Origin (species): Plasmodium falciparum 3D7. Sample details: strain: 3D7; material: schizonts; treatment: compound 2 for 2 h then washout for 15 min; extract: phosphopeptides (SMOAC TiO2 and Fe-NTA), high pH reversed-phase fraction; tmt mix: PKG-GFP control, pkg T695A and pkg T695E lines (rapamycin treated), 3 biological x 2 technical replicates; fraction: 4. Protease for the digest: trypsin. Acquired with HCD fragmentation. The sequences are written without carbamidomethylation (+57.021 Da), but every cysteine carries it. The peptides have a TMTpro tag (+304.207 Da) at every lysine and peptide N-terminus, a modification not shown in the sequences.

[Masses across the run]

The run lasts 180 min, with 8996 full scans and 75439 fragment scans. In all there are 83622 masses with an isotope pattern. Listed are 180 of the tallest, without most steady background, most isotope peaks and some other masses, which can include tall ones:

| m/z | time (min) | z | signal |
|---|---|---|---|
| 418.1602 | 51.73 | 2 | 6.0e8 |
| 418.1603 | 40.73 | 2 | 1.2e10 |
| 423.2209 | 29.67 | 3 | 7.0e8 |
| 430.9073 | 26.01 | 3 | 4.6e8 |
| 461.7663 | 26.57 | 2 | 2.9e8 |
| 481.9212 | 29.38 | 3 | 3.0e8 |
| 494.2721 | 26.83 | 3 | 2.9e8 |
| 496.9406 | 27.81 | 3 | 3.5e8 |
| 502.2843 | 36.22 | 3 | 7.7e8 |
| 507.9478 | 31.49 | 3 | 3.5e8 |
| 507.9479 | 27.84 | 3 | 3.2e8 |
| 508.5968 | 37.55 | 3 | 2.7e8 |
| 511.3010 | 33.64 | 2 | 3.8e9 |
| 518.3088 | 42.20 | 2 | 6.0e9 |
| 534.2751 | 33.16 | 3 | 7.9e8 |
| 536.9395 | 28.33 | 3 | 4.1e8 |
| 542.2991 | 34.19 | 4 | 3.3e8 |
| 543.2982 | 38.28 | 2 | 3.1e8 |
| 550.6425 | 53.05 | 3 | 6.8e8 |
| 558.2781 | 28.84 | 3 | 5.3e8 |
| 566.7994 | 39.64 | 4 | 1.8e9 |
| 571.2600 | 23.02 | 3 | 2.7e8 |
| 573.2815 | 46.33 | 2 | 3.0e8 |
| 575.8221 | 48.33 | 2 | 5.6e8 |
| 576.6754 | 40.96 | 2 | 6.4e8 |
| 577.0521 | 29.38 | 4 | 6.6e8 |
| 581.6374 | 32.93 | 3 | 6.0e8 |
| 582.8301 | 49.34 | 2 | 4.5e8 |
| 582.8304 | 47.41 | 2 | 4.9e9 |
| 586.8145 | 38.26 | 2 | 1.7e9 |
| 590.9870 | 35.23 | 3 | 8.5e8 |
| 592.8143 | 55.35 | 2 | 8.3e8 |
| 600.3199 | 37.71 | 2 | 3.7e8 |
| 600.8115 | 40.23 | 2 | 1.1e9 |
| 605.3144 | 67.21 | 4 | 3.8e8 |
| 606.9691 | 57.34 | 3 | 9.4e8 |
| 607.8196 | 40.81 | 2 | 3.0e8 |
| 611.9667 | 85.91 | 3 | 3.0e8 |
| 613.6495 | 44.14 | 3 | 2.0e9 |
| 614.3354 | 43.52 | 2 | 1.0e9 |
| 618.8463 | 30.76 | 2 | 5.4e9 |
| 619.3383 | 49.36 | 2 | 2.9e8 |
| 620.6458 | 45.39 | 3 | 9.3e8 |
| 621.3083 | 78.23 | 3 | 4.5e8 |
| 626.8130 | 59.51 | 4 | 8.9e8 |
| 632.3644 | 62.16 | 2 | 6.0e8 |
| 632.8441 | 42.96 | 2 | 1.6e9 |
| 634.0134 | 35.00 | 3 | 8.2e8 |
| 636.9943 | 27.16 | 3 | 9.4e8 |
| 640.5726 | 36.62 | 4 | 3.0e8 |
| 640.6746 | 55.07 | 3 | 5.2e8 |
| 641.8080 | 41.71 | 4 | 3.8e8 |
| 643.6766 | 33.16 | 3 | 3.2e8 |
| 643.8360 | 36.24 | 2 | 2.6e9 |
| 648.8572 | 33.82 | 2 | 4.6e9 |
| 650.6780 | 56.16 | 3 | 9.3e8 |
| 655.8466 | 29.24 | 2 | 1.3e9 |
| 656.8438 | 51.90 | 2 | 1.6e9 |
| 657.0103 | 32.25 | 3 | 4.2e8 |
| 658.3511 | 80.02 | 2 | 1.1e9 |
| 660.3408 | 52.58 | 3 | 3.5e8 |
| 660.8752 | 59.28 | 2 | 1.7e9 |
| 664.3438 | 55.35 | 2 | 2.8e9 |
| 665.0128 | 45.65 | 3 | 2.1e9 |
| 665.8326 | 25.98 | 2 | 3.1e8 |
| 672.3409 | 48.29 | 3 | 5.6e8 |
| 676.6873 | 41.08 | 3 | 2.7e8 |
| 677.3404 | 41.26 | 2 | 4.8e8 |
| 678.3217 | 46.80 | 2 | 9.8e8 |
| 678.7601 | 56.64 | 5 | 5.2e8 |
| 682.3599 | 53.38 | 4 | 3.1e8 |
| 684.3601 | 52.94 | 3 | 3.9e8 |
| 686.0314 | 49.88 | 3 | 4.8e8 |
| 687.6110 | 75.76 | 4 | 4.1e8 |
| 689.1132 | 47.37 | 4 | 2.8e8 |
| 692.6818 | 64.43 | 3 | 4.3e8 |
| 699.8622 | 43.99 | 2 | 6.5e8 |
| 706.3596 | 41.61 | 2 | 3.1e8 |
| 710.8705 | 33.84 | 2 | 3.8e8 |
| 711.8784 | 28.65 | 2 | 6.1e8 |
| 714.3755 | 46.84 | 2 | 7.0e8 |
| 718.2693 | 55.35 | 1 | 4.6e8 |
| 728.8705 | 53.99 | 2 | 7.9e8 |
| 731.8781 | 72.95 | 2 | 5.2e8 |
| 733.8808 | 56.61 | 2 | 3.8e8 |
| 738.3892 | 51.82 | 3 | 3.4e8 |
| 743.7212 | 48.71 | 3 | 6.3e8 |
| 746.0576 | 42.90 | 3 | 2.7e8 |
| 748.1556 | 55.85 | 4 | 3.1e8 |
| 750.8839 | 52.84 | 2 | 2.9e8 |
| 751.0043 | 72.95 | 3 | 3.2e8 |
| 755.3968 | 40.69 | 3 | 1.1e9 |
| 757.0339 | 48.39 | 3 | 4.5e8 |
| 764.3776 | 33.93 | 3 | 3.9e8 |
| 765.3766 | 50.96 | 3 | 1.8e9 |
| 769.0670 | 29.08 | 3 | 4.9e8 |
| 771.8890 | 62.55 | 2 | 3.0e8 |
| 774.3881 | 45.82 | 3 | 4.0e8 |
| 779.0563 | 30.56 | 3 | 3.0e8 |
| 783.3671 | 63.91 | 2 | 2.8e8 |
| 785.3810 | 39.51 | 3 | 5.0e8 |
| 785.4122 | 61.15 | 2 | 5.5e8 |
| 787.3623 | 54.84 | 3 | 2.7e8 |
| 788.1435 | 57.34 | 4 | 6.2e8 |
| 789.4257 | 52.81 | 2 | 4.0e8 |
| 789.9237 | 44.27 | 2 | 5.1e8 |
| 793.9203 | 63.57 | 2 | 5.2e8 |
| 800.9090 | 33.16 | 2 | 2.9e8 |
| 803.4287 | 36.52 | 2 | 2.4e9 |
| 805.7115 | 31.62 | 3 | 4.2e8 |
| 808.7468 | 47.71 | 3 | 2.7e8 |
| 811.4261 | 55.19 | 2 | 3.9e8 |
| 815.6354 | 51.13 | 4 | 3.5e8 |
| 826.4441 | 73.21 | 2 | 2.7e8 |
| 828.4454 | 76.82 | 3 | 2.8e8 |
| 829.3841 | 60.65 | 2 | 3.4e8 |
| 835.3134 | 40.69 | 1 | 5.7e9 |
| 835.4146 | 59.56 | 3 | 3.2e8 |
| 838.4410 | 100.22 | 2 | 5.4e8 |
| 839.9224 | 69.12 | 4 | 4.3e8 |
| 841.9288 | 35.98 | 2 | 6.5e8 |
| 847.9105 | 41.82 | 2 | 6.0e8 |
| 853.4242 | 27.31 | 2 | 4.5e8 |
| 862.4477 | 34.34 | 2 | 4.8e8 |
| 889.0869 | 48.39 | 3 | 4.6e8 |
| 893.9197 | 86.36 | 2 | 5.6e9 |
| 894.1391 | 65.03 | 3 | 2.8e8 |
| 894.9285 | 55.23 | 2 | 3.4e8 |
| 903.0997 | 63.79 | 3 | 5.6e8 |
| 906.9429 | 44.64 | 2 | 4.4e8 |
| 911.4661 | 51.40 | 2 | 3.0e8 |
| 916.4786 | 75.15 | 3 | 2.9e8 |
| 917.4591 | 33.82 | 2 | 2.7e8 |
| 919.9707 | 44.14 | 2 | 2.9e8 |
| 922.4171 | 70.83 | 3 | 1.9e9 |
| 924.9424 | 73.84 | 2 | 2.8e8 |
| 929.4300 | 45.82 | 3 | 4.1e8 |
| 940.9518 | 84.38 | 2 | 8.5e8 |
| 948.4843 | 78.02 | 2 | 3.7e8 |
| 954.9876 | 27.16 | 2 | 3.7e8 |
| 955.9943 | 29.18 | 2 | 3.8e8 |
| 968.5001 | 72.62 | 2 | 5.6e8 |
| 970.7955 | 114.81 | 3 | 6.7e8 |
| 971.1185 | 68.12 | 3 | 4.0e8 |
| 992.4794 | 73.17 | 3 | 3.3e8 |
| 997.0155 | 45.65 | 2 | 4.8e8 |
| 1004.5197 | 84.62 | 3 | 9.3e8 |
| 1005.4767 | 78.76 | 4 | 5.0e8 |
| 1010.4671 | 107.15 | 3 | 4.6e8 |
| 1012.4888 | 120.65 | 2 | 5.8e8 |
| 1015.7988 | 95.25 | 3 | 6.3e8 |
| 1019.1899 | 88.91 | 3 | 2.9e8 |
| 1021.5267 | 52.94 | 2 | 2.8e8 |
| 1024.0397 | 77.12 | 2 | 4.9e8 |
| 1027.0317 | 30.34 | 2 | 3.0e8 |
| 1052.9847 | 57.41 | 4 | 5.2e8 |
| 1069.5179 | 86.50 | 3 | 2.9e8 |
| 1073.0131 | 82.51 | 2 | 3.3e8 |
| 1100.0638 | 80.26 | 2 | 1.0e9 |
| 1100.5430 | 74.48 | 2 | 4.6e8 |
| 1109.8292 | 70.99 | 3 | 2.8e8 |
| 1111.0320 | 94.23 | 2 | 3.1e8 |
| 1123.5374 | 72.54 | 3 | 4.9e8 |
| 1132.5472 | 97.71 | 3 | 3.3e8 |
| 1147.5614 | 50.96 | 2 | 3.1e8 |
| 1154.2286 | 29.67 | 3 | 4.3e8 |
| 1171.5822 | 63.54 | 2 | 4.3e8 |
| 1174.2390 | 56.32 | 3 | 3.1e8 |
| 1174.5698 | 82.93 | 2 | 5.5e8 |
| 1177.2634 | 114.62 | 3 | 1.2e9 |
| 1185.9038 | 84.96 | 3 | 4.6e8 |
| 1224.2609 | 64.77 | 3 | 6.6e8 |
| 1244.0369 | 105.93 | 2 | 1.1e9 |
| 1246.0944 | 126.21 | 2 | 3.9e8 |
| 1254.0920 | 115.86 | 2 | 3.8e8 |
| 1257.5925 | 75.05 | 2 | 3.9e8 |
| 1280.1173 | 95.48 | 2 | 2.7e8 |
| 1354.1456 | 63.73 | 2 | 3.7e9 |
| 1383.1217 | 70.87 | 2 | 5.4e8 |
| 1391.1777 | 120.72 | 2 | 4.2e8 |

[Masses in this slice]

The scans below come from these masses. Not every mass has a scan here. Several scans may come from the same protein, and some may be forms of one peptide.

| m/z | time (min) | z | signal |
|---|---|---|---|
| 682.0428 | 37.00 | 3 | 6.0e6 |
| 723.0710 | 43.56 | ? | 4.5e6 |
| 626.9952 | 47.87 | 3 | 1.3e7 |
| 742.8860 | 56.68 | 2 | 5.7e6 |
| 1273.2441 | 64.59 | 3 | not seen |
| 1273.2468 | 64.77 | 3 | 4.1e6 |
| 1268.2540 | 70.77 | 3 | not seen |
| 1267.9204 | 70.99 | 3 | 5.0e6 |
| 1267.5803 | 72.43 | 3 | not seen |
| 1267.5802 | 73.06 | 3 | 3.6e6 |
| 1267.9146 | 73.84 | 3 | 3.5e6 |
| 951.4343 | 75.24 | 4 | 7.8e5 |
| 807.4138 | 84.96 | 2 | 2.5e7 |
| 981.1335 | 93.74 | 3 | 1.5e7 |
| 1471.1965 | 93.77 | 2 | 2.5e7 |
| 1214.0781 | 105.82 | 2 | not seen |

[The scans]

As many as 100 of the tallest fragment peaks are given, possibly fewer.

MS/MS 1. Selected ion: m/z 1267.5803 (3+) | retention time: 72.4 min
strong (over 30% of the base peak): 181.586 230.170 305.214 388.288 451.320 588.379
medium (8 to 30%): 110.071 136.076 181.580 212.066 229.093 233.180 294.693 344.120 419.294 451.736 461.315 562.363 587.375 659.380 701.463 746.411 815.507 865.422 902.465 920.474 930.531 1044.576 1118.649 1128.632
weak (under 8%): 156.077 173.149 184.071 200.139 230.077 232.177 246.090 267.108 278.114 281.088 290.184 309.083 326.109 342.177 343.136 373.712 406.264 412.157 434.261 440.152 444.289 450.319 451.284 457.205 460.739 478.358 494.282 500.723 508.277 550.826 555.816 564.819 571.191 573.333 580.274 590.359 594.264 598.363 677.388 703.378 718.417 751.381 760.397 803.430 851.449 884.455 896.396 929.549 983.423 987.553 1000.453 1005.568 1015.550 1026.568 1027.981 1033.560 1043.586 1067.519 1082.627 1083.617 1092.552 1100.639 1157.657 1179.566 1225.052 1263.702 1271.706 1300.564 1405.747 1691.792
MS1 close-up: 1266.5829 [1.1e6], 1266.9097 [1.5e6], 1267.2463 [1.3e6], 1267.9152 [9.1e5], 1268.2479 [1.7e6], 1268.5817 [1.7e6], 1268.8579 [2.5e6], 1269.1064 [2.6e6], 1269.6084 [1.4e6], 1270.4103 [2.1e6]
Call: RESS[+79.9663]SSLLY[+79.9663]NNNNNNNMNNINNNIHK
Match probability: 40%
Not ruled out: RESSSS[+79.9663]LLY[+79.9663]NNNNNNNMNNINNNIHK [35%]; RES[+79.9663]SSSLLY[+79.9663]NNNNNNNMNNINNNIHK [5%]
These differ only in where the modification sits.
Ions assigned (top candidate):
m/z 110.071: immonium H
m/z 136.076: immonium Y
m/z 294.693: y2++
m/z 305.214: whole tag
m/z 342.177: int(NNI)
m/z 343.136: int(NNN)
m/z 373.712: b4-H3PO4++
m/z 451.320: y1+
m/z 457.205: b5-H2O++
m/z 460.739: b6-H3PO4++
m/z 461.315: b1+
m/z 500.723: b6-H2O++
m/z 562.363: a2+
m/z 573.333: b2-NH3+
m/z 588.379: y2+
m/z 590.359: b2+
m/z 659.380: b3-H2O+
m/z 677.388: b3+
m/z 701.463: y3+
m/z 746.411: b4-H3PO4+
m/z 815.507: y4+
m/z 920.474: b6-H3PO4+
m/z 929.549: y5+
m/z 1026.568: y6-NH3+
m/z 1033.560: b7-H3PO4+
m/z 1043.586: y6+

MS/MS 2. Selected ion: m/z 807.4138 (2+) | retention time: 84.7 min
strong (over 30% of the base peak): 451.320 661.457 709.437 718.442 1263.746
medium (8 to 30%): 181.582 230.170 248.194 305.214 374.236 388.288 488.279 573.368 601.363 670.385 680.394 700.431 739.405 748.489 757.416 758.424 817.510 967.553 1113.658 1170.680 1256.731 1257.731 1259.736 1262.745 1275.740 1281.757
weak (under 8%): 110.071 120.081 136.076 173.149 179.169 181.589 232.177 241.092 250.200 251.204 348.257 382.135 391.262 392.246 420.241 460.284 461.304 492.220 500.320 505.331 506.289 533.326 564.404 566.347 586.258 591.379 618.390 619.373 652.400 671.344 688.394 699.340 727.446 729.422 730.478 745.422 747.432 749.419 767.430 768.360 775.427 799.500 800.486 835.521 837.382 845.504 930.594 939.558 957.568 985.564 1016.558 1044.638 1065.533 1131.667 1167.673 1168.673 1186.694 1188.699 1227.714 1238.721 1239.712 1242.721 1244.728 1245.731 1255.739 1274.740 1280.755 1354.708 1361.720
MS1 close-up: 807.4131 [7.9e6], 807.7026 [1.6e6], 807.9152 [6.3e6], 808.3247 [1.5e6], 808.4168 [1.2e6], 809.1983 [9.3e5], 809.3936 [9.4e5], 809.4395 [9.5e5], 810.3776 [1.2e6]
Call: S[+79.9663]NLS[+79.9663]SPIK
Match probability: 60%
Not ruled out: S[+79.9663]NLSS[+79.9663]PIK [35%]
These differ only in where the modification sits.
Ions assigned (top candidate):
m/z 305.214: whole tag
m/z 451.320: y1+
m/z 488.279: b2-H3PO4+
m/z 564.404: y2+
m/z 586.258: b2+
m/z 601.363: b3-H3PO4+
m/z 661.457: y3+
m/z 671.344: a3+
m/z 699.340: b3+
m/z 730.478: y4-H2O+
m/z 748.489: y4+
m/z 758.424: precursor-H3PO4++
m/z 768.360: b4-H3PO4+
m/z 817.510: y5-H3PO4+
m/z 930.594: y6-H3PO4+
m/z 1044.638: y7-H3PO4+
m/z 1065.533: b7-H3PO4+

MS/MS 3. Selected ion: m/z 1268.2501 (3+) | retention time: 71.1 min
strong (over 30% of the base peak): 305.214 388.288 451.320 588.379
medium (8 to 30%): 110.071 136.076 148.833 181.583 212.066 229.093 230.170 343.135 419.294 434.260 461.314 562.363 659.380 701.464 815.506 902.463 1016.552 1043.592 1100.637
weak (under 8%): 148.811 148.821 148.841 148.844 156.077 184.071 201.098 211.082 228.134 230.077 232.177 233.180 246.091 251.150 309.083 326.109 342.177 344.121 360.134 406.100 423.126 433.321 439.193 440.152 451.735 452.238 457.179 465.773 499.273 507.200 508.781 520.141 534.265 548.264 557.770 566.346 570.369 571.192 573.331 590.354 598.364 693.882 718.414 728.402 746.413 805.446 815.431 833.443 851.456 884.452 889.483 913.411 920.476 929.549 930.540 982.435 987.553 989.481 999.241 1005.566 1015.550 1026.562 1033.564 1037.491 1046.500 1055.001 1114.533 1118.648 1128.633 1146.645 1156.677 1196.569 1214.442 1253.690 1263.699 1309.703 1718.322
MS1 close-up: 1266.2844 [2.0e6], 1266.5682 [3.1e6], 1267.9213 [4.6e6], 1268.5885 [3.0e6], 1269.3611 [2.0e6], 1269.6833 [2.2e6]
Call: RESSSS[+79.9663]LLY[+79.9663]NNNNNN[+0.9840]NMNNINNNIHK isolated at M+1
Match probability: 10%
Not ruled out: RESSSS[+79.9663]LLY[+79.9663]N[+0.9840]NNNNNNMNNINNNIHK isolated at M+1 [10%]; RES[+79.9663]SSSLLY[+79.9663]NNNNNNNMNNINNNIHK isolated at M+2 [10%]; RESSSS[+79.9663]LLY[+79.9663]NNNNNNNMNNINNNIHK isolated at M+2 [10%]
Ions assigned (top candidate):
m/z 110.071: immonium H
m/z 136.076: immonium Y
m/z 201.098: int(NN-CO)
m/z 228.134: int(NI)
m/z 229.093: int(NN)
m/z 230.077: int(NN[+0.9840])
m/z 246.091: int(NM)
m/z 251.150: int(IH)
m/z 305.214: whole tag
m/z 342.177: int(NNI)
m/z 343.135: int(NNN)
m/z 344.121: int(NNN[+0.9840])
m/z 360.134: int(NMN)
m/z 433.321: a1+
m/z 451.320: y1+
m/z 457.179: int(NNNN)
m/z 461.314: b1+
m/z 562.363: a2+
m/z 570.369: y2-H2O+
m/z 573.331: b2-NH3+
m/z 588.379: y2+
m/z 590.354: b2+
m/z 659.380: b3-H2O+
m/z 701.464: y3+
m/z 746.413: b4-H2O+
m/z 815.431: y11++
m/z 815.506: y4+
m/z 833.443: b5-H2O+
m/z 851.456: b5+
m/z 920.476: b6-H3PO4+
m/z 929.549: y5+
m/z 1026.562: y6-NH3+
m/z 1033.564: b7-H3PO4+
m/z 1043.592: y6+
m/z 1146.645: b8-H3PO4+
m/z 1156.677: y7+
m/z 1253.690: y8-NH3+

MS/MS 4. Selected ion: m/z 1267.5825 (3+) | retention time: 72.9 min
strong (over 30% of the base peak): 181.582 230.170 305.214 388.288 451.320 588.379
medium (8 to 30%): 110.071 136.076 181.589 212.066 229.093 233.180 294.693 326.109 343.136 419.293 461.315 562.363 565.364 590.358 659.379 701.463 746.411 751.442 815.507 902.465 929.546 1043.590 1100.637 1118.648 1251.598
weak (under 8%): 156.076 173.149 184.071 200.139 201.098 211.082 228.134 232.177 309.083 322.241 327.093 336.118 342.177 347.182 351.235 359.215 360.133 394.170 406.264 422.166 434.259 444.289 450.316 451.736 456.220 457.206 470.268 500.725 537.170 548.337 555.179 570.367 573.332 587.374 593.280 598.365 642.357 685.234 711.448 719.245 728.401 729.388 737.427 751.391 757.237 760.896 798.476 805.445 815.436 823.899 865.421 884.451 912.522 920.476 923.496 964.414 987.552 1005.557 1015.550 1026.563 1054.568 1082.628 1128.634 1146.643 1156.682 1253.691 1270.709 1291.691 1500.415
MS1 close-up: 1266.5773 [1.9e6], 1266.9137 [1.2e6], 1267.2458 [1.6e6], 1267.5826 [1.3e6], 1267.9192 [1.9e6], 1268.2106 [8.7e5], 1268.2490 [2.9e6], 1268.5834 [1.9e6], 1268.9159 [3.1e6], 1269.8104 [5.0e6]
Call: RES[+79.9663]SSSLLY[+79.9663]NNNNNNNMNNINNNIHK
Match probability: 25%
Not ruled out: RESSSS[+79.9663]LLY[+79.9663]NNNNNNNMNNINNNIHK [15%]; RESS[+79.9663]SSLLY[+79.9663]NNNNNNNMNNINNNIHK [15%]; RES[+79.9663]SS[+79.9663]SLLYNNNNNNNMNNINNNIHK [15%]
These differ only in where the modification sits.
Ions assigned (top candidate):
m/z 110.071: immonium H
m/z 136.076: immonium Y
m/z 200.139: int(NI-CO)
m/z 201.098: int(NN-CO)
m/z 228.134: int(NI)
m/z 229.093: int(NN)
m/z 294.693: y2++
m/z 305.214: whole tag
m/z 342.177: int(NNI)
m/z 343.136: int(NNN)
m/z 351.235: y3++
m/z 360.133: int(NNM)
m/z 451.320: y1+
m/z 456.220: int(NNIN)
m/z 457.206: b5-H2O++
m/z 461.315: b1+
m/z 500.725: b6-H2O++
m/z 562.363: a2+
m/z 570.367: y2-H2O+
m/z 573.332: b2-NH3+
m/z 588.379: y2+
m/z 590.358: b2+
m/z 659.379: b3-H3PO4+
m/z 701.463: y3+
m/z 746.411: b4-H3PO4+
m/z 798.476: y4-NH3+
m/z 815.507: y4+
m/z 912.522: y5-NH3+
m/z 920.476: b6-H3PO4+
m/z 929.546: y5+
m/z 1026.563: y6-NH3+
m/z 1043.590: y6+
m/z 1146.643: b8-H3PO4+
m/z 1156.682: y7+
m/z 1253.691: y8-NH3+
m/z 1270.709: y8+

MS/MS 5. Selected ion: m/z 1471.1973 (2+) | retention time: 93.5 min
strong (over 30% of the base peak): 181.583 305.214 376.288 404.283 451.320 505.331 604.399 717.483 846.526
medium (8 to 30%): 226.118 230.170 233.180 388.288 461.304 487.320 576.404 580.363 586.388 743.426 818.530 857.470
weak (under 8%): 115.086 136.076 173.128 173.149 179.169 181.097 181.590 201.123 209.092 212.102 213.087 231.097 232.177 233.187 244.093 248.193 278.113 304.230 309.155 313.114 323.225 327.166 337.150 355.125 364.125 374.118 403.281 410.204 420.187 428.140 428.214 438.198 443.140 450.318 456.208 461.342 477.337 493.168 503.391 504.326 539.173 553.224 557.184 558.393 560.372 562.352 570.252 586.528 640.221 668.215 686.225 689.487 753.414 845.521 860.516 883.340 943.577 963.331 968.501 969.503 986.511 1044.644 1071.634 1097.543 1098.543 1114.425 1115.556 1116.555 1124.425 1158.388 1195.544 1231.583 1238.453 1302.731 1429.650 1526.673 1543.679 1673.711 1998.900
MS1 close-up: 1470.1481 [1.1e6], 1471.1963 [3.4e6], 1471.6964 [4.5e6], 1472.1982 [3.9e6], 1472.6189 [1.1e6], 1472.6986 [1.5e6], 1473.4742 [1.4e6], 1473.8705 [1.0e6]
Call: VTVLEPQT[+79.9663]ENSEDEENYEK
Match probability: 85%
Not ruled out: VTVLEPQTENS[+79.9663]EDEENYEK [10%]
These differ only in where the modification sits.
Ions assigned (top candidate):
m/z 136.076: immonium Y
m/z 173.128: int(TV-CO)
m/z 201.123: int(TV)
m/z 226.118: int(PQ)
m/z 244.093: int(EN)
m/z 278.113: int(NY)
m/z 305.214: whole tag
m/z 374.118: int(EDE)
m/z 376.288: a1+
m/z 404.283: b1+
m/z 451.320: y1+
m/z 477.337: a2+
m/z 487.320: b2-H2O+
m/z 505.331: b2+
m/z 562.352: y2-H2O+
m/z 576.404: a3+
m/z 580.363: y2+
m/z 586.388: b3-H2O+
m/z 604.399: b3+
m/z 689.487: a4+
m/z 717.483: b4+
m/z 743.426: y3+
m/z 818.530: a5+
m/z 846.526: b5+
m/z 857.470: y4+
m/z 943.577: b6+
m/z 968.501: y5-H2O+
m/z 986.511: y5+
m/z 1071.634: b7+
m/z 1097.543: y6-H2O+
m/z 1098.543: y6-H2O+ M+1
m/z 1115.556: y6+
m/z 1116.555: y6+ M+1
m/z 1543.679: y10-NH3+

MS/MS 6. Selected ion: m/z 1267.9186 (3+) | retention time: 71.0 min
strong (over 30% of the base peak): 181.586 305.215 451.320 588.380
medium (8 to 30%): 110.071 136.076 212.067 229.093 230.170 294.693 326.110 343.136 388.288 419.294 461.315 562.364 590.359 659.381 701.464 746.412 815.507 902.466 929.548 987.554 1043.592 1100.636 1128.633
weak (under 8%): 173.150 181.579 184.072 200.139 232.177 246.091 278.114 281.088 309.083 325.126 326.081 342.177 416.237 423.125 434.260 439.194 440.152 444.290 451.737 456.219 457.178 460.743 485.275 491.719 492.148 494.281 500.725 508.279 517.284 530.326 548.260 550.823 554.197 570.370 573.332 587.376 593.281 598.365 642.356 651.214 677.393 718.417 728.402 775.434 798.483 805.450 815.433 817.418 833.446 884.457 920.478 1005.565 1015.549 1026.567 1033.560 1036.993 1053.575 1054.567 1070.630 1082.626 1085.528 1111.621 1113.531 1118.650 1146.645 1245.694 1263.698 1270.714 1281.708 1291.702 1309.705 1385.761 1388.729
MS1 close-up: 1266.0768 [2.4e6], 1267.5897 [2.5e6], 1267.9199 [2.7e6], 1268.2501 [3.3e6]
Call: RESS[+79.9663]SSLLY[+79.9663]NNNNNNNMNNINNNIHK isolated at M+1
Match probability: 40%
Not ruled out: RESSS[+79.9663]SLLY[+79.9663]NNNNNNNMNNINNNIHK isolated at M+1 [40%]; RESSSS[+79.9663]LLY[+79.9663]NNNNNNNMNNINNNIHK isolated at M+1 [10%]; RES[+79.9663]SSSLLY[+79.9663]NNNNNNNMNNINNNIHK isolated at M+1 [10%]
These differ only in where the modification sits.
Ions assigned (top candidate):
m/z 110.071: immonium H
m/z 136.076: immonium Y
m/z 229.093: int(NN)
m/z 246.091: int(NM)
m/z 294.693: y2++
m/z 305.215: whole tag
m/z 342.177: int(NNI)
m/z 343.136: int(NNN)
m/z 451.320: y1+
m/z 456.219: int(NNIN)
m/z 457.178: int(NNNN)
m/z 460.743: b6-H3PO4++
m/z 461.315: b1+
m/z 500.725: b6-H2O++
m/z 517.284: b7-H3PO4++
m/z 562.364: a2+
m/z 570.370: y2-H2O+
m/z 573.332: b2-NH3+
m/z 588.380: y2+
m/z 590.359: b2+
m/z 659.381: b3-H2O+
m/z 677.393: b3+
m/z 701.464: y3+
m/z 746.412: b4-H3PO4+
m/z 798.483: y4-NH3+
m/z 815.433: y11++
m/z 815.507: y4+
m/z 833.446: b5-H3PO4+
m/z 920.478: b6-H3PO4+
m/z 929.548: y5+
m/z 1026.567: y6-NH3+
m/z 1033.560: b7-H3PO4+
m/z 1043.592: y6+
m/z 1113.531: b7-H2O+
m/z 1146.645: b8-H3PO4+
m/z 1270.714: y8+

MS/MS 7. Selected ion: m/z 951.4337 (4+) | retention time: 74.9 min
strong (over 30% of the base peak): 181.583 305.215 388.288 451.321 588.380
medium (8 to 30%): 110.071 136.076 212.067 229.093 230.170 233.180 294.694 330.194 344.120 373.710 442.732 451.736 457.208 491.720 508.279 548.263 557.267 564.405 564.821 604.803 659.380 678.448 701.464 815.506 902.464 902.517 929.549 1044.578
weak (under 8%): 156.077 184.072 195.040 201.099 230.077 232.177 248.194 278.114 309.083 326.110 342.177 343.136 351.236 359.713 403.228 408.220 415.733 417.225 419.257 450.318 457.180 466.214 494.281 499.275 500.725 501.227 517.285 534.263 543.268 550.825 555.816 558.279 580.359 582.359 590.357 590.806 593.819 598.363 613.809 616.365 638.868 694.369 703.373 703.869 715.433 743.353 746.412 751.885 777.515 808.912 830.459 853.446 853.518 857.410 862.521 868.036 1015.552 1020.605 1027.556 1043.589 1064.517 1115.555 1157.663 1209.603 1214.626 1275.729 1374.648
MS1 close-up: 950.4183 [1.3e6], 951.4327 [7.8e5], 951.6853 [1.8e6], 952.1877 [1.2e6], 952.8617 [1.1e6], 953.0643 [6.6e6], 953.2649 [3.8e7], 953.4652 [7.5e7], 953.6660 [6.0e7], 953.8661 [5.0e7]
Call: RES[+79.9663]SSS[+79.9663]LLYNNNNNNNMNNINNNIHK isolated at M+2
Match probability: 55%
Not ruled out: RES[+79.9663]SSSLLY[+79.9663]NNNNNNNMNNIN[+0.9840]NNIHK isolated at M+1 [15%]; RES[+79.9663]SS[+79.9663]SLLYNNNNNNNMNNINNNIHK isolated at M+2 [10%]
Ions assigned (top candidate):
m/z 110.071: immonium H
m/z 136.076: immonium Y
m/z 294.694: y2++
m/z 305.215: whole tag
m/z 330.194: b3-H3PO4++
m/z 342.177: int(NNI)
m/z 343.136: int(NNN)
m/z 351.236: y3++
m/z 373.710: b4-H3PO4++
m/z 417.225: b5-H3PO4++
m/z 451.321: y1+
m/z 457.180: int(NNNN)
m/z 457.208: b5-H2O++
m/z 466.214: b5++
m/z 500.725: b6-H3PO4++
m/z 501.227: b6-H3PO4++ M+1
m/z 557.267: b7-H3PO4++
m/z 588.380: y2+
m/z 590.357: b2+
m/z 613.809: b8-H3PO4++
m/z 659.380: b3-H3PO4+
m/z 701.464: y3+
m/z 746.412: b4-H3PO4+
m/z 815.506: y4+
m/z 929.549: y5+
m/z 1043.589: y6+

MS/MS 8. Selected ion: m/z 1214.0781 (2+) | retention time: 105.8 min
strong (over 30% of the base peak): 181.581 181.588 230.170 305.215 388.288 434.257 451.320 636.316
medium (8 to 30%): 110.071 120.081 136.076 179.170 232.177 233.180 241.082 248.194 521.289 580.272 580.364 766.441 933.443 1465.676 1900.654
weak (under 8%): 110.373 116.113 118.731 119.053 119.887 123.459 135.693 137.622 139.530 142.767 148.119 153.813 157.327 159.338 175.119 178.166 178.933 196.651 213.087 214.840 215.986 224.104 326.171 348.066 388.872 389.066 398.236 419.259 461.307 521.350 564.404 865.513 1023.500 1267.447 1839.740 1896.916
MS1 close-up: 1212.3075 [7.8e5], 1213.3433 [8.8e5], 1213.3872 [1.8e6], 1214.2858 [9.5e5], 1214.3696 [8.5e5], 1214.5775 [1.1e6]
Call: ESDIS[+79.9663]DTEVSDVWEK
Match probability: 85%
Not ruled out: ESDISDTEVS[+79.9663]DVWEK [5%]; ESDISDT[+79.9663]EVSDVWEK [5%]
These differ only in where the modification sits.
Ions assigned (top candidate):
m/z 305.215: whole tag
m/z 434.257: b1+
m/z 451.320: y1+
m/z 521.289: b2+
m/z 580.364: y2+
m/z 636.316: b3+
m/z 766.441: y3+
m/z 865.513: y4+
m/z 933.443: b6-H3PO4+

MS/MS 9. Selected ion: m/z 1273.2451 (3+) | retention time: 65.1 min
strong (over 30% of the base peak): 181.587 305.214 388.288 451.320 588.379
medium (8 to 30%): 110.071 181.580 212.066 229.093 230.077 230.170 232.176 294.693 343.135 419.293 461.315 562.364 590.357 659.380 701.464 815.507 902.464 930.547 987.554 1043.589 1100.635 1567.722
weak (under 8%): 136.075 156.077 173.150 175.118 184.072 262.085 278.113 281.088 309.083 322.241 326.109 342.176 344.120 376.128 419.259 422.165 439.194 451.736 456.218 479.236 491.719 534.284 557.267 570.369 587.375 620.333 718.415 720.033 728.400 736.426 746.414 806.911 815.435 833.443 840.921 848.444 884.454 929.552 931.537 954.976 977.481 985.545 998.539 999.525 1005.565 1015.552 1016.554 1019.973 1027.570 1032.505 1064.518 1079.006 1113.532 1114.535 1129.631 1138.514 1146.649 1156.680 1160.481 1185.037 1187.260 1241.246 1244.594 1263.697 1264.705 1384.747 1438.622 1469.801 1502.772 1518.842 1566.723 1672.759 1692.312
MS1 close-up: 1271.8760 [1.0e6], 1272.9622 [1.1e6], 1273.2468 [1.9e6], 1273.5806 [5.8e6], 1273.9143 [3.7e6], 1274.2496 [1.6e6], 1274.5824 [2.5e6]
Call: RES[+79.9663]SSS[+79.9663]LLYNNNNNNNM[+15.9949]NNINNNIHK isolated at M+1
Match probability: 30%
Not ruled out: RESSS[+79.9663]S[+79.9663]LLYNNNNNNNM[+15.9949]NNINNNIHK isolated at M+1 [20%]; RESS[+79.9663]SS[+79.9663]LLYNNNNNNNM[+15.9949]NNINNNIHK isolated at M+1 [15%]; RES[+79.9663]SSSLLY[+79.9663]NNNNNNNM[+15.9949]NNINNNIHK isolated at M+1 [10%]
These differ only in where the modification sits.
Ions assigned (top candidate):
m/z 110.071: immonium H
m/z 136.075: immonium Y
m/z 229.093: int(NN)
m/z 262.085: int(NM[+15.9949])
m/z 278.113: int(YN)
m/z 281.088: int(S[+79.9663]L)
m/z 294.693: y2++
m/z 305.214: whole tag
m/z 342.176: int(NNI)
m/z 343.135: int(NNN)
m/z 376.128: int(NNM[+15.9949])
m/z 451.320: y1+
m/z 456.218: int(NNIN)
m/z 461.315: b1+
m/z 479.236: int(NNIH)
m/z 557.267: b7-H3PO4++
m/z 562.364: a2+
m/z 570.369: y2-H2O+
m/z 588.379: y2+
m/z 590.357: b2+
m/z 659.380: b3-H3PO4+
m/z 701.464: y3+
m/z 746.414: b4-H3PO4+
m/z 815.507: y4+
m/z 833.443: b5-H3PO4+
m/z 929.552: y5+
m/z 930.547: y5+ M+1
m/z 1043.589: y6+
m/z 1113.532: b7-H3PO4+
m/z 1114.535: b7-H3PO4+ M+1
m/z 1156.680: y7+
m/z 1384.747: y9+

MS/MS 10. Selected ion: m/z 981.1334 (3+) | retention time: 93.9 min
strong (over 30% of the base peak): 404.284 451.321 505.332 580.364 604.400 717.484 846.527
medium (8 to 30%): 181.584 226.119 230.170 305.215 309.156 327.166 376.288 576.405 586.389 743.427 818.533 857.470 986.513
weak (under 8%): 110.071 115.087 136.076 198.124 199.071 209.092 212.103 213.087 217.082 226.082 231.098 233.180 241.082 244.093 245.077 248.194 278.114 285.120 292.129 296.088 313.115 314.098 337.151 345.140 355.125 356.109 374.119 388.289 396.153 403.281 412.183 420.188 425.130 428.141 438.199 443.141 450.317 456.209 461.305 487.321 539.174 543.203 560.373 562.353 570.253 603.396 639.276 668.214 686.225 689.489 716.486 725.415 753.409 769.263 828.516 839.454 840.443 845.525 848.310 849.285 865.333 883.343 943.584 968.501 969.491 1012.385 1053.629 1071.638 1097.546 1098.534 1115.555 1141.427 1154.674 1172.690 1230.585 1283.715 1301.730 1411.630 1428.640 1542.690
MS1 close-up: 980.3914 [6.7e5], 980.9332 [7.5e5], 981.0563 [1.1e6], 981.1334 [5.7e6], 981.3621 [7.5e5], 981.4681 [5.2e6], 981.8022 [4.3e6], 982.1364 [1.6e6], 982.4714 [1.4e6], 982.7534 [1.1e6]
Same neutral mass as scan 5, at another charge and at about the same time. A modification may sit on another residue here, which would move the fragments between the two sites. Shared peaks include scan 5's b6+, b7+, y1+, y2+, y3+, y4+, y5+ and y6+.
Call: VTVLEPQTENS[+79.9663]EDEENYEK
Match probability: 99%
Not ruled out: -
Ions assigned:
m/z 136.076: immonium Y
m/z 198.124: int(PQ-CO)
m/z 213.087: int(TE-H2O)
m/z 217.082: int(ED-CO)
m/z 226.082: int(EN-H2O)
m/z 226.119: int(PQ)
m/z 231.098: int(TE)
m/z 244.093: int(EN)
m/z 245.077: int(ED)
m/z 278.114: int(NY)
m/z 305.215: whole tag
m/z 309.156: int(PQT-H2O)
m/z 327.166: int(PQT)
m/z 345.140: int(TEN)
m/z 356.109: int(EDE-H2O)
m/z 374.119: int(EDE)
m/z 376.288: a1+
m/z 404.284: b1+
m/z 451.321: y1+
m/z 456.209: int(EPQT)
m/z 487.321: b2-H2O+
m/z 505.332: b2+
m/z 562.353: y2-H2O+
m/z 570.253: int(PQTEN)
m/z 576.405: a3+
m/z 580.364: y2+
m/z 586.389: b3-H2O+
m/z 604.400: b3+
m/z 689.489: a4+
m/z 717.484: b4+
m/z 725.415: y3-H2O+
m/z 743.427: y3+
m/z 818.533: a5+
m/z 828.516: b5-H2O+
m/z 839.454: y4-H2O+
m/z 840.443: y4-NH3+
m/z 846.527: b5+
m/z 857.470: y4+
m/z 943.584: b6+
m/z 968.501: y5-H2O+
m/z 969.491: y5-NH3+
m/z 986.513: y5+
m/z 1053.629: b7-H2O+
m/z 1071.638: b7+
m/z 1097.546: y6-H2O+
m/z 1098.534: y6-NH3+
m/z 1115.555: y6+
m/z 1154.674: b8-H2O+
m/z 1172.690: b8+
m/z 1230.585: y7+
m/z 1283.715: b9-H2O+
m/z 1301.730: b9+
m/z 1428.640: y9-H3PO4+
m/z 1542.690: y10-H3PO4+

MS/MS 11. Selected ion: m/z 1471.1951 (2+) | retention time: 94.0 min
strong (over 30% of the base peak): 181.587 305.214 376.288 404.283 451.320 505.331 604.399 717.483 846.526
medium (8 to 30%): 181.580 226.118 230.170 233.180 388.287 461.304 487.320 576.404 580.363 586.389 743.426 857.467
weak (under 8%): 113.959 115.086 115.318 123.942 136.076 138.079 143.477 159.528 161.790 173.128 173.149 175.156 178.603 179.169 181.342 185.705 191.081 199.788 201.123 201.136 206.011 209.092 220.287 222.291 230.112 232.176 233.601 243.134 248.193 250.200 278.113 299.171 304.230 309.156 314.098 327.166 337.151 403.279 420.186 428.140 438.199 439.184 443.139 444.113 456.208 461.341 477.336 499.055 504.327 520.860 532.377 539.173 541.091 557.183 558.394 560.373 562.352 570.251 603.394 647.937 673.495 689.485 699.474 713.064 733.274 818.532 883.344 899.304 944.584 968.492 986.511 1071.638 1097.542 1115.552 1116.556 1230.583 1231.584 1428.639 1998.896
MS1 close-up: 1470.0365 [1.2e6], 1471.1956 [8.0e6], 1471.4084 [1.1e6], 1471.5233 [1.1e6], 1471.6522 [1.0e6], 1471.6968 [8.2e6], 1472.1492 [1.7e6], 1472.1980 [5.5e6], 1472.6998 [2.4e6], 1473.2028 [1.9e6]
The same neutral mass as scan 10, in a different charge state and at about the same time. The peaks in common include scan 10's b7+, y1+, y2+, y3+, y4+, y5+, y6+ and y7+.
Call: VTVLEPQTENS[+79.9663]EDEENYEK
Match probability: 65%
Not ruled out: VTVLEPQT[+79.9663]ENSEDEENYEK [30%]
These differ only in where the modification sits.
Ions assigned (top candidate):
m/z 136.076: immonium Y
m/z 173.128: int(TV-CO)
m/z 201.123: int(TV)
m/z 226.118: int(PQ)
m/z 230.112: int(QT)
m/z 243.134: int(LE)
m/z 278.113: int(NY)
m/z 305.214: whole tag
m/z 309.156: int(PQT-H2O)
m/z 327.166: int(PQT)
m/z 376.288: a1+
m/z 404.283: b1+
m/z 451.320: y1+
m/z 456.208: int(EPQT)
m/z 477.336: a2+
m/z 487.320: b2-H2O+
m/z 505.331: b2+
m/z 562.352: y2-H2O+
m/z 570.251: int(PQTEN)
m/z 576.404: a3+
m/z 580.363: y2+
m/z 586.389: b3-H2O+
m/z 604.399: b3+
m/z 689.485: a4+
m/z 699.474: b4-H2O+
m/z 717.483: b4+
m/z 743.426: y3+
m/z 818.532: a5+
m/z 846.526: b5+
m/z 857.467: y4+
m/z 968.492: y5-H2O+
m/z 986.511: y5+
m/z 1071.638: b7+
m/z 1097.542: y6-H2O+
m/z 1115.552: y6+
m/z 1116.556: y6+ M+1
m/z 1230.583: y7+
m/z 1231.584: y7+ M+1
m/z 1428.639: y9-H3PO4+

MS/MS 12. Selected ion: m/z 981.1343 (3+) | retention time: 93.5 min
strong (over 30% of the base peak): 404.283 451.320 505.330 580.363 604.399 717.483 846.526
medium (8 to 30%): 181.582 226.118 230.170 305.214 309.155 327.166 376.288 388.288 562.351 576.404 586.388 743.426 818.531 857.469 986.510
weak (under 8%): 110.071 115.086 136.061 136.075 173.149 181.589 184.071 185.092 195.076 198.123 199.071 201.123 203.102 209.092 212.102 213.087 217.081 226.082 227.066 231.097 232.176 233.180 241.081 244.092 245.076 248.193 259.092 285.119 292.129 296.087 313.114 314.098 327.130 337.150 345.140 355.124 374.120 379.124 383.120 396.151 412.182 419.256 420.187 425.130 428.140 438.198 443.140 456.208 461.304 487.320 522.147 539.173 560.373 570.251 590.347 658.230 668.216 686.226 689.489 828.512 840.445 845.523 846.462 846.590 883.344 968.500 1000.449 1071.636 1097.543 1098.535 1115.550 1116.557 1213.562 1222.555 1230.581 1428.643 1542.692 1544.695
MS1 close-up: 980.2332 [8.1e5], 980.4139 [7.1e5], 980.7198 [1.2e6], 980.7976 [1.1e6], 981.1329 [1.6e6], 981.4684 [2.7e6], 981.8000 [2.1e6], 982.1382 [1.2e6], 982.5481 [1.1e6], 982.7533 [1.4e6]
The same neutral mass as scan 5, in a different charge state and at about the same time. A modification may sit on another residue here, which would move the fragments between the two sites. Recurring here: scan 5's b5+, b7+, y1+, y2+, y3+, y4+, y5+ and y6+.
Call: VTVLEPQTENS[+79.9663]EDEENYEK
Match probability: 80%
Not ruled out: VTVLEPQT[+79.9663]ENSEDEENYEK [20%]
These differ only in where the modification sits.
Ions assigned (top candidate):
m/z 136.075: immonium Y
m/z 198.123: int(PQ-CO)
m/z 201.123: int(TV)
m/z 203.102: int(TE-CO)
m/z 213.087: int(TE-H2O)
m/z 217.081: int(ED-CO)
m/z 226.082: int(EN-H2O)
m/z 226.118: int(PQ)
m/z 227.066: int(ED-H2O)
m/z 231.097: int(TE)
m/z 241.081: int(EE-H2O)
m/z 244.092: int(EN)
m/z 245.076: int(ED)
m/z 259.092: int(EE)
m/z 305.214: whole tag
m/z 309.155: int(PQT-H2O)
m/z 327.130: int(TEN-H2O)
m/z 327.166: int(PQT)
m/z 345.140: int(TEN)
m/z 374.120: int(EDE)
m/z 376.288: a1+
m/z 404.283: b1+
m/z 451.320: y1+
m/z 456.208: int(EPQT)
m/z 487.320: b2-H2O+
m/z 505.330: b2+
m/z 562.351: y2-H2O+
m/z 570.251: int(PQTEN)
m/z 576.404: a3+
m/z 580.363: y2+
m/z 586.388: b3-H2O+
m/z 604.399: b3+
m/z 689.489: a4+
m/z 717.483: b4+
m/z 743.426: y3+
m/z 818.531: a5+
m/z 828.512: b5-H2O+
m/z 840.445: y4-NH3+
m/z 846.526: b5+
m/z 857.469: y4+
m/z 968.500: y5-H2O+
m/z 986.510: y5+
m/z 1071.636: b7+
m/z 1097.543: y6-H2O+
m/z 1098.535: y6-NH3+
m/z 1115.550: y6+
m/z 1116.557: y6+ M+1
m/z 1213.562: y7-NH3+
m/z 1230.581: y7+
m/z 1428.643: y9-H3PO4+
m/z 1542.692: y10-H3PO4+

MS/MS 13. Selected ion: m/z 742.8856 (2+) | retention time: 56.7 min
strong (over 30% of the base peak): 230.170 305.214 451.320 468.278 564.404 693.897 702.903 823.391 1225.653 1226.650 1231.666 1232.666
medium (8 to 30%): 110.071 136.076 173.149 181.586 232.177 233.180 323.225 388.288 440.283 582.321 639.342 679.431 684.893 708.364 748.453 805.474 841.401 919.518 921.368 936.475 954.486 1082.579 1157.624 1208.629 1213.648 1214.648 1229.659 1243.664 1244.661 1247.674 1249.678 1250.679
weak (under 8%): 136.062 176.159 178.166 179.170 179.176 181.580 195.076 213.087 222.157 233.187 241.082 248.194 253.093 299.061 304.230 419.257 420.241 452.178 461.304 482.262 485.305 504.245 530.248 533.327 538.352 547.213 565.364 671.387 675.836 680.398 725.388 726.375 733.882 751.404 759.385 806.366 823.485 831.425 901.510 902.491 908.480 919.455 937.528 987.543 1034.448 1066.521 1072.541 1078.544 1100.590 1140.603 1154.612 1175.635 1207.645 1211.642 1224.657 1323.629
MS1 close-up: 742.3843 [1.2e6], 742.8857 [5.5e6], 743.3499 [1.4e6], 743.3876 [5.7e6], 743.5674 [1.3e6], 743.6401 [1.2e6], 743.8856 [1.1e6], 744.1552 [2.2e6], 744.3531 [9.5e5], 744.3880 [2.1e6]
Call: YNGS[+79.9663]DIK
Match probability: 99%
Not ruled out: -
Ions assigned:
m/z 136.076: immonium Y
m/z 305.214: whole tag
m/z 440.283: a1+
m/z 451.320: y1+
m/z 468.278: b1+
m/z 564.404: y2+
m/z 582.321: b2+
m/z 639.342: b3+
m/z 679.431: y3+
m/z 693.897: precursor-H3PO4++
m/z 708.364: b4-H3PO4+
m/z 733.882: precursor-H2O++
m/z 748.453: y4-H3PO4+
m/z 805.474: y5-H3PO4+
m/z 823.391: b5-H3PO4+
m/z 919.518: y6-H3PO4+
m/z 921.368: b5+
m/z 936.475: b6-H3PO4+
m/z 1034.448: b6+

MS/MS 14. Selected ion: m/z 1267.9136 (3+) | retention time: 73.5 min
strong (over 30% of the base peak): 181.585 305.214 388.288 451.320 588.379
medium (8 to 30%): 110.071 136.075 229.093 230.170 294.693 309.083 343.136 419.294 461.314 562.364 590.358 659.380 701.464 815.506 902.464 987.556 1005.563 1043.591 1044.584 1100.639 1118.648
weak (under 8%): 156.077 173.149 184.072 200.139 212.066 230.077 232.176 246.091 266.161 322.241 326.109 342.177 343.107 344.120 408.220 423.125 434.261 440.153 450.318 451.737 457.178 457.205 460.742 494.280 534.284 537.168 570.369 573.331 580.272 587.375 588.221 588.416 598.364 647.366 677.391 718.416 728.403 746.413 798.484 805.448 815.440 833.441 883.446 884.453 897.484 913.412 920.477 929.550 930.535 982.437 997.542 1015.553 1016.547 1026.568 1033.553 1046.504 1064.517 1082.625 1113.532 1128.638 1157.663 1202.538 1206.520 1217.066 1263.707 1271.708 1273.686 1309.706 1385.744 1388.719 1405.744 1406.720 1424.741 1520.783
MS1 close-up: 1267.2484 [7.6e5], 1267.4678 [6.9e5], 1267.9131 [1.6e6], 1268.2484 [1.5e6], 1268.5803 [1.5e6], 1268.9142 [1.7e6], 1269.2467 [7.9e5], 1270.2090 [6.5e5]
Call: RESS[+79.9663]S[+79.9663]SLLYNNNNNNNMNNINN[+0.9840]NIHK
Match probability: 45%
Not ruled out: RESS[+79.9663]S[+79.9663]SLLYNNNNNNNMNN[+0.9840]INNNIHK [10%]; RESSS[+79.9663]SLLY[+79.9663]NNNNNNNMNNINNNIHK isolated at M+1 [10%]; RESS[+79.9663]S[+79.9663]SLLYNNNNNNNMNNIN[+0.9840]NNIHK [10%]
Ions assigned (top candidate):
m/z 110.071: immonium H
m/z 136.075: immonium Y
m/z 229.093: int(NN)
m/z 230.077: int(NN[+0.9840])
m/z 246.091: int(NM)
m/z 294.693: y2++
m/z 305.214: whole tag
m/z 342.177: int(NNI)
m/z 343.136: int(NNN)
m/z 344.120: int(NN[+0.9840]N)
m/z 451.320: y1+
m/z 457.178: int(NNNN)
m/z 457.205: b5-H3PO4++
m/z 461.314: b1+
m/z 562.364: a2+
m/z 570.369: y2-H2O+
m/z 573.331: b2-NH3+
m/z 588.379: y2+
m/z 590.358: b2+
m/z 659.380: b3-H2O+
m/z 677.391: b3+
m/z 701.464: y3+
m/z 746.413: b4-H3PO4+
m/z 798.484: y4-NH3+
m/z 815.506: y4+
m/z 913.412: b5-H3PO4+
m/z 930.535: y5+
m/z 1044.584: y6+
m/z 1113.532: b7-H3PO4+
m/z 1157.663: y7+
m/z 1271.708: y8+
m/z 1385.744: y9+

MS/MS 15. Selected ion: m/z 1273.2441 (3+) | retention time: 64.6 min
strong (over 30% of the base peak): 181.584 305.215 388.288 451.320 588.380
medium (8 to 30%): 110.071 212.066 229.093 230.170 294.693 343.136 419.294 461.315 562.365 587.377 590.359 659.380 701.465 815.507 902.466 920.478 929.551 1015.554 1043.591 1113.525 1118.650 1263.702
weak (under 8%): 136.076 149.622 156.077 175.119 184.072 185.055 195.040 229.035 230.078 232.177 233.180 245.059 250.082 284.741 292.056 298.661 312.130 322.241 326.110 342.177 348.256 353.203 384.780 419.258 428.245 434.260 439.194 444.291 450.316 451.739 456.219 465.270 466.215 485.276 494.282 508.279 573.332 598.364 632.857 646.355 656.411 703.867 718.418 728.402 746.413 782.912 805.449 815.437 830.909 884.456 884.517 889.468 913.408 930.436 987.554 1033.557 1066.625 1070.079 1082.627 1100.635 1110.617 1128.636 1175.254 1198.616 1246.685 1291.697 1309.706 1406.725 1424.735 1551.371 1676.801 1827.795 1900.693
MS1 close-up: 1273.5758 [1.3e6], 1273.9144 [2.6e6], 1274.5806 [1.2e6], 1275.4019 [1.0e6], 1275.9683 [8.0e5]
Call: RES[+79.9663]SSSLLY[+79.9663]NNNNNNNM[+15.9949]NNINNNIHK isolated at M+1
Match probability: 55%
Not ruled out: RESS[+79.9663]SSLLY[+79.9663]NNNNNNNM[+15.9949]NNINNNIHK isolated at M+1 [15%]; RESSS[+79.9663]SLLY[+79.9663]NNNNNNNM[+15.9949]NNINNNIHK isolated at M+1 [10%]
These differ only in where the modification sits.
Ions assigned (top candidate):
m/z 110.071: immonium H
m/z 136.076: immonium Y
m/z 229.093: int(NN)
m/z 294.693: y2++
m/z 305.215: whole tag
m/z 342.177: int(NNI)
m/z 343.136: int(NNN)
m/z 451.320: y1+
m/z 456.219: int(NNIN)
m/z 461.315: b1+
m/z 466.215: b5++
m/z 562.365: a2+
m/z 573.332: b2-NH3+
m/z 588.380: y2+
m/z 590.359: b2+
m/z 659.380: b3-H3PO4+
m/z 701.465: y3+
m/z 746.413: b4-H3PO4+
m/z 815.507: y4+
m/z 913.408: b5-H2O+
m/z 920.478: b6-H3PO4+
m/z 929.551: y5+
m/z 1033.557: b7-H3PO4+
m/z 1043.591: y6+
m/z 1113.525: b7-H2O+

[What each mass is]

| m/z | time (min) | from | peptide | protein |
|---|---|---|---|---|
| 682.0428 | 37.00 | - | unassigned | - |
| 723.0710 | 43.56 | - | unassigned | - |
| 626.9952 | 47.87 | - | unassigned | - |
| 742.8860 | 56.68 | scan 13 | YNGS[+79.9663]DIK | Clathrin light chain (Q8ILA9) |
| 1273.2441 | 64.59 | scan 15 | RES[+79.9663]SSSLLY[+79.9663]NNNNNNNM[+15.9949]NNINNNIHK isolated at M+1 (site uncertain) | Clathrin light chain (Q8ILA9) |
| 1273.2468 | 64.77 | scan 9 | RES[+79.9663]SSS[+79.9663]LLYNNNNNNNM[+15.9949]NNINNNIHK isolated at M+1 (only a guess) | Clathrin light chain (Q8ILA9), if the peptide is right |
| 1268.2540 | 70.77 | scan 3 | RESSSS[+79.9663]LLY[+79.9663]NNNNNN[+0.9840]NMNNINNNIHK isolated at M+1 (only a guess) | Clathrin light chain (Q8ILA9), if the peptide is right |
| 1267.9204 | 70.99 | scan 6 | RESS[+79.9663]SSLLY[+79.9663]NNNNNNNMNNINNNIHK isolated at M+1 (site uncertain) | Clathrin light chain (Q8ILA9) |
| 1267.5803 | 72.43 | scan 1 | RESS[+79.9663]SSLLY[+79.9663]NNNNNNNMNNINNNIHK (only a guess) | Clathrin light chain (Q8ILA9), if the peptide is right |
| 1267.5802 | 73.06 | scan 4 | RES[+79.9663]SSSLLY[+79.9663]NNNNNNNMNNINNNIHK (only a guess) | Clathrin light chain (Q8ILA9), if the peptide is right |
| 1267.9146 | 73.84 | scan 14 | RESS[+79.9663]S[+79.9663]SLLYNNNNNNNMNNINN[+0.9840]NIHK (only a guess) | Clathrin light chain (Q8ILA9), if the peptide is right |
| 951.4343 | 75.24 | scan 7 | RES[+79.9663]SSS[+79.9663]LLYNNNNNNNMNNINNNIHK isolated at M+2 (uncertain) | Clathrin light chain (Q8ILA9), if the peptide is right |
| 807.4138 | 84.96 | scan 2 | S[+79.9663]NLS[+79.9663]SPIK (site uncertain) | Clathrin light chain (Q8ILA9) |
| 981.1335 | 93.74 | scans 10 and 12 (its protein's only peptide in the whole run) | VTVLEPQTENS[+79.9663]EDEENYEK | PTP7 (rests on one peptide) |
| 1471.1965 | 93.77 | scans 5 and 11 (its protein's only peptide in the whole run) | VTVLEPQT[+79.9663]ENSEDEENYEK (site uncertain) | PTP7 (rests on one peptide) |
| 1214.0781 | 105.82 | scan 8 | ESDIS[+79.9663]DTEVSDVWEK (site uncertain) | Clathrin light chain (Q8ILA9) |

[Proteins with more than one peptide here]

- Scans 2, 6, 8, 13 and 15: 4 peptides of Clathrin light chain (PF3D7_1435500, Q8ILA9). These scans cover residues 76-101, 103-109, 117-124 and 141-155 of its 254 residues. Scans 1, 3, 4, 7, 9 and 14 may belong here too.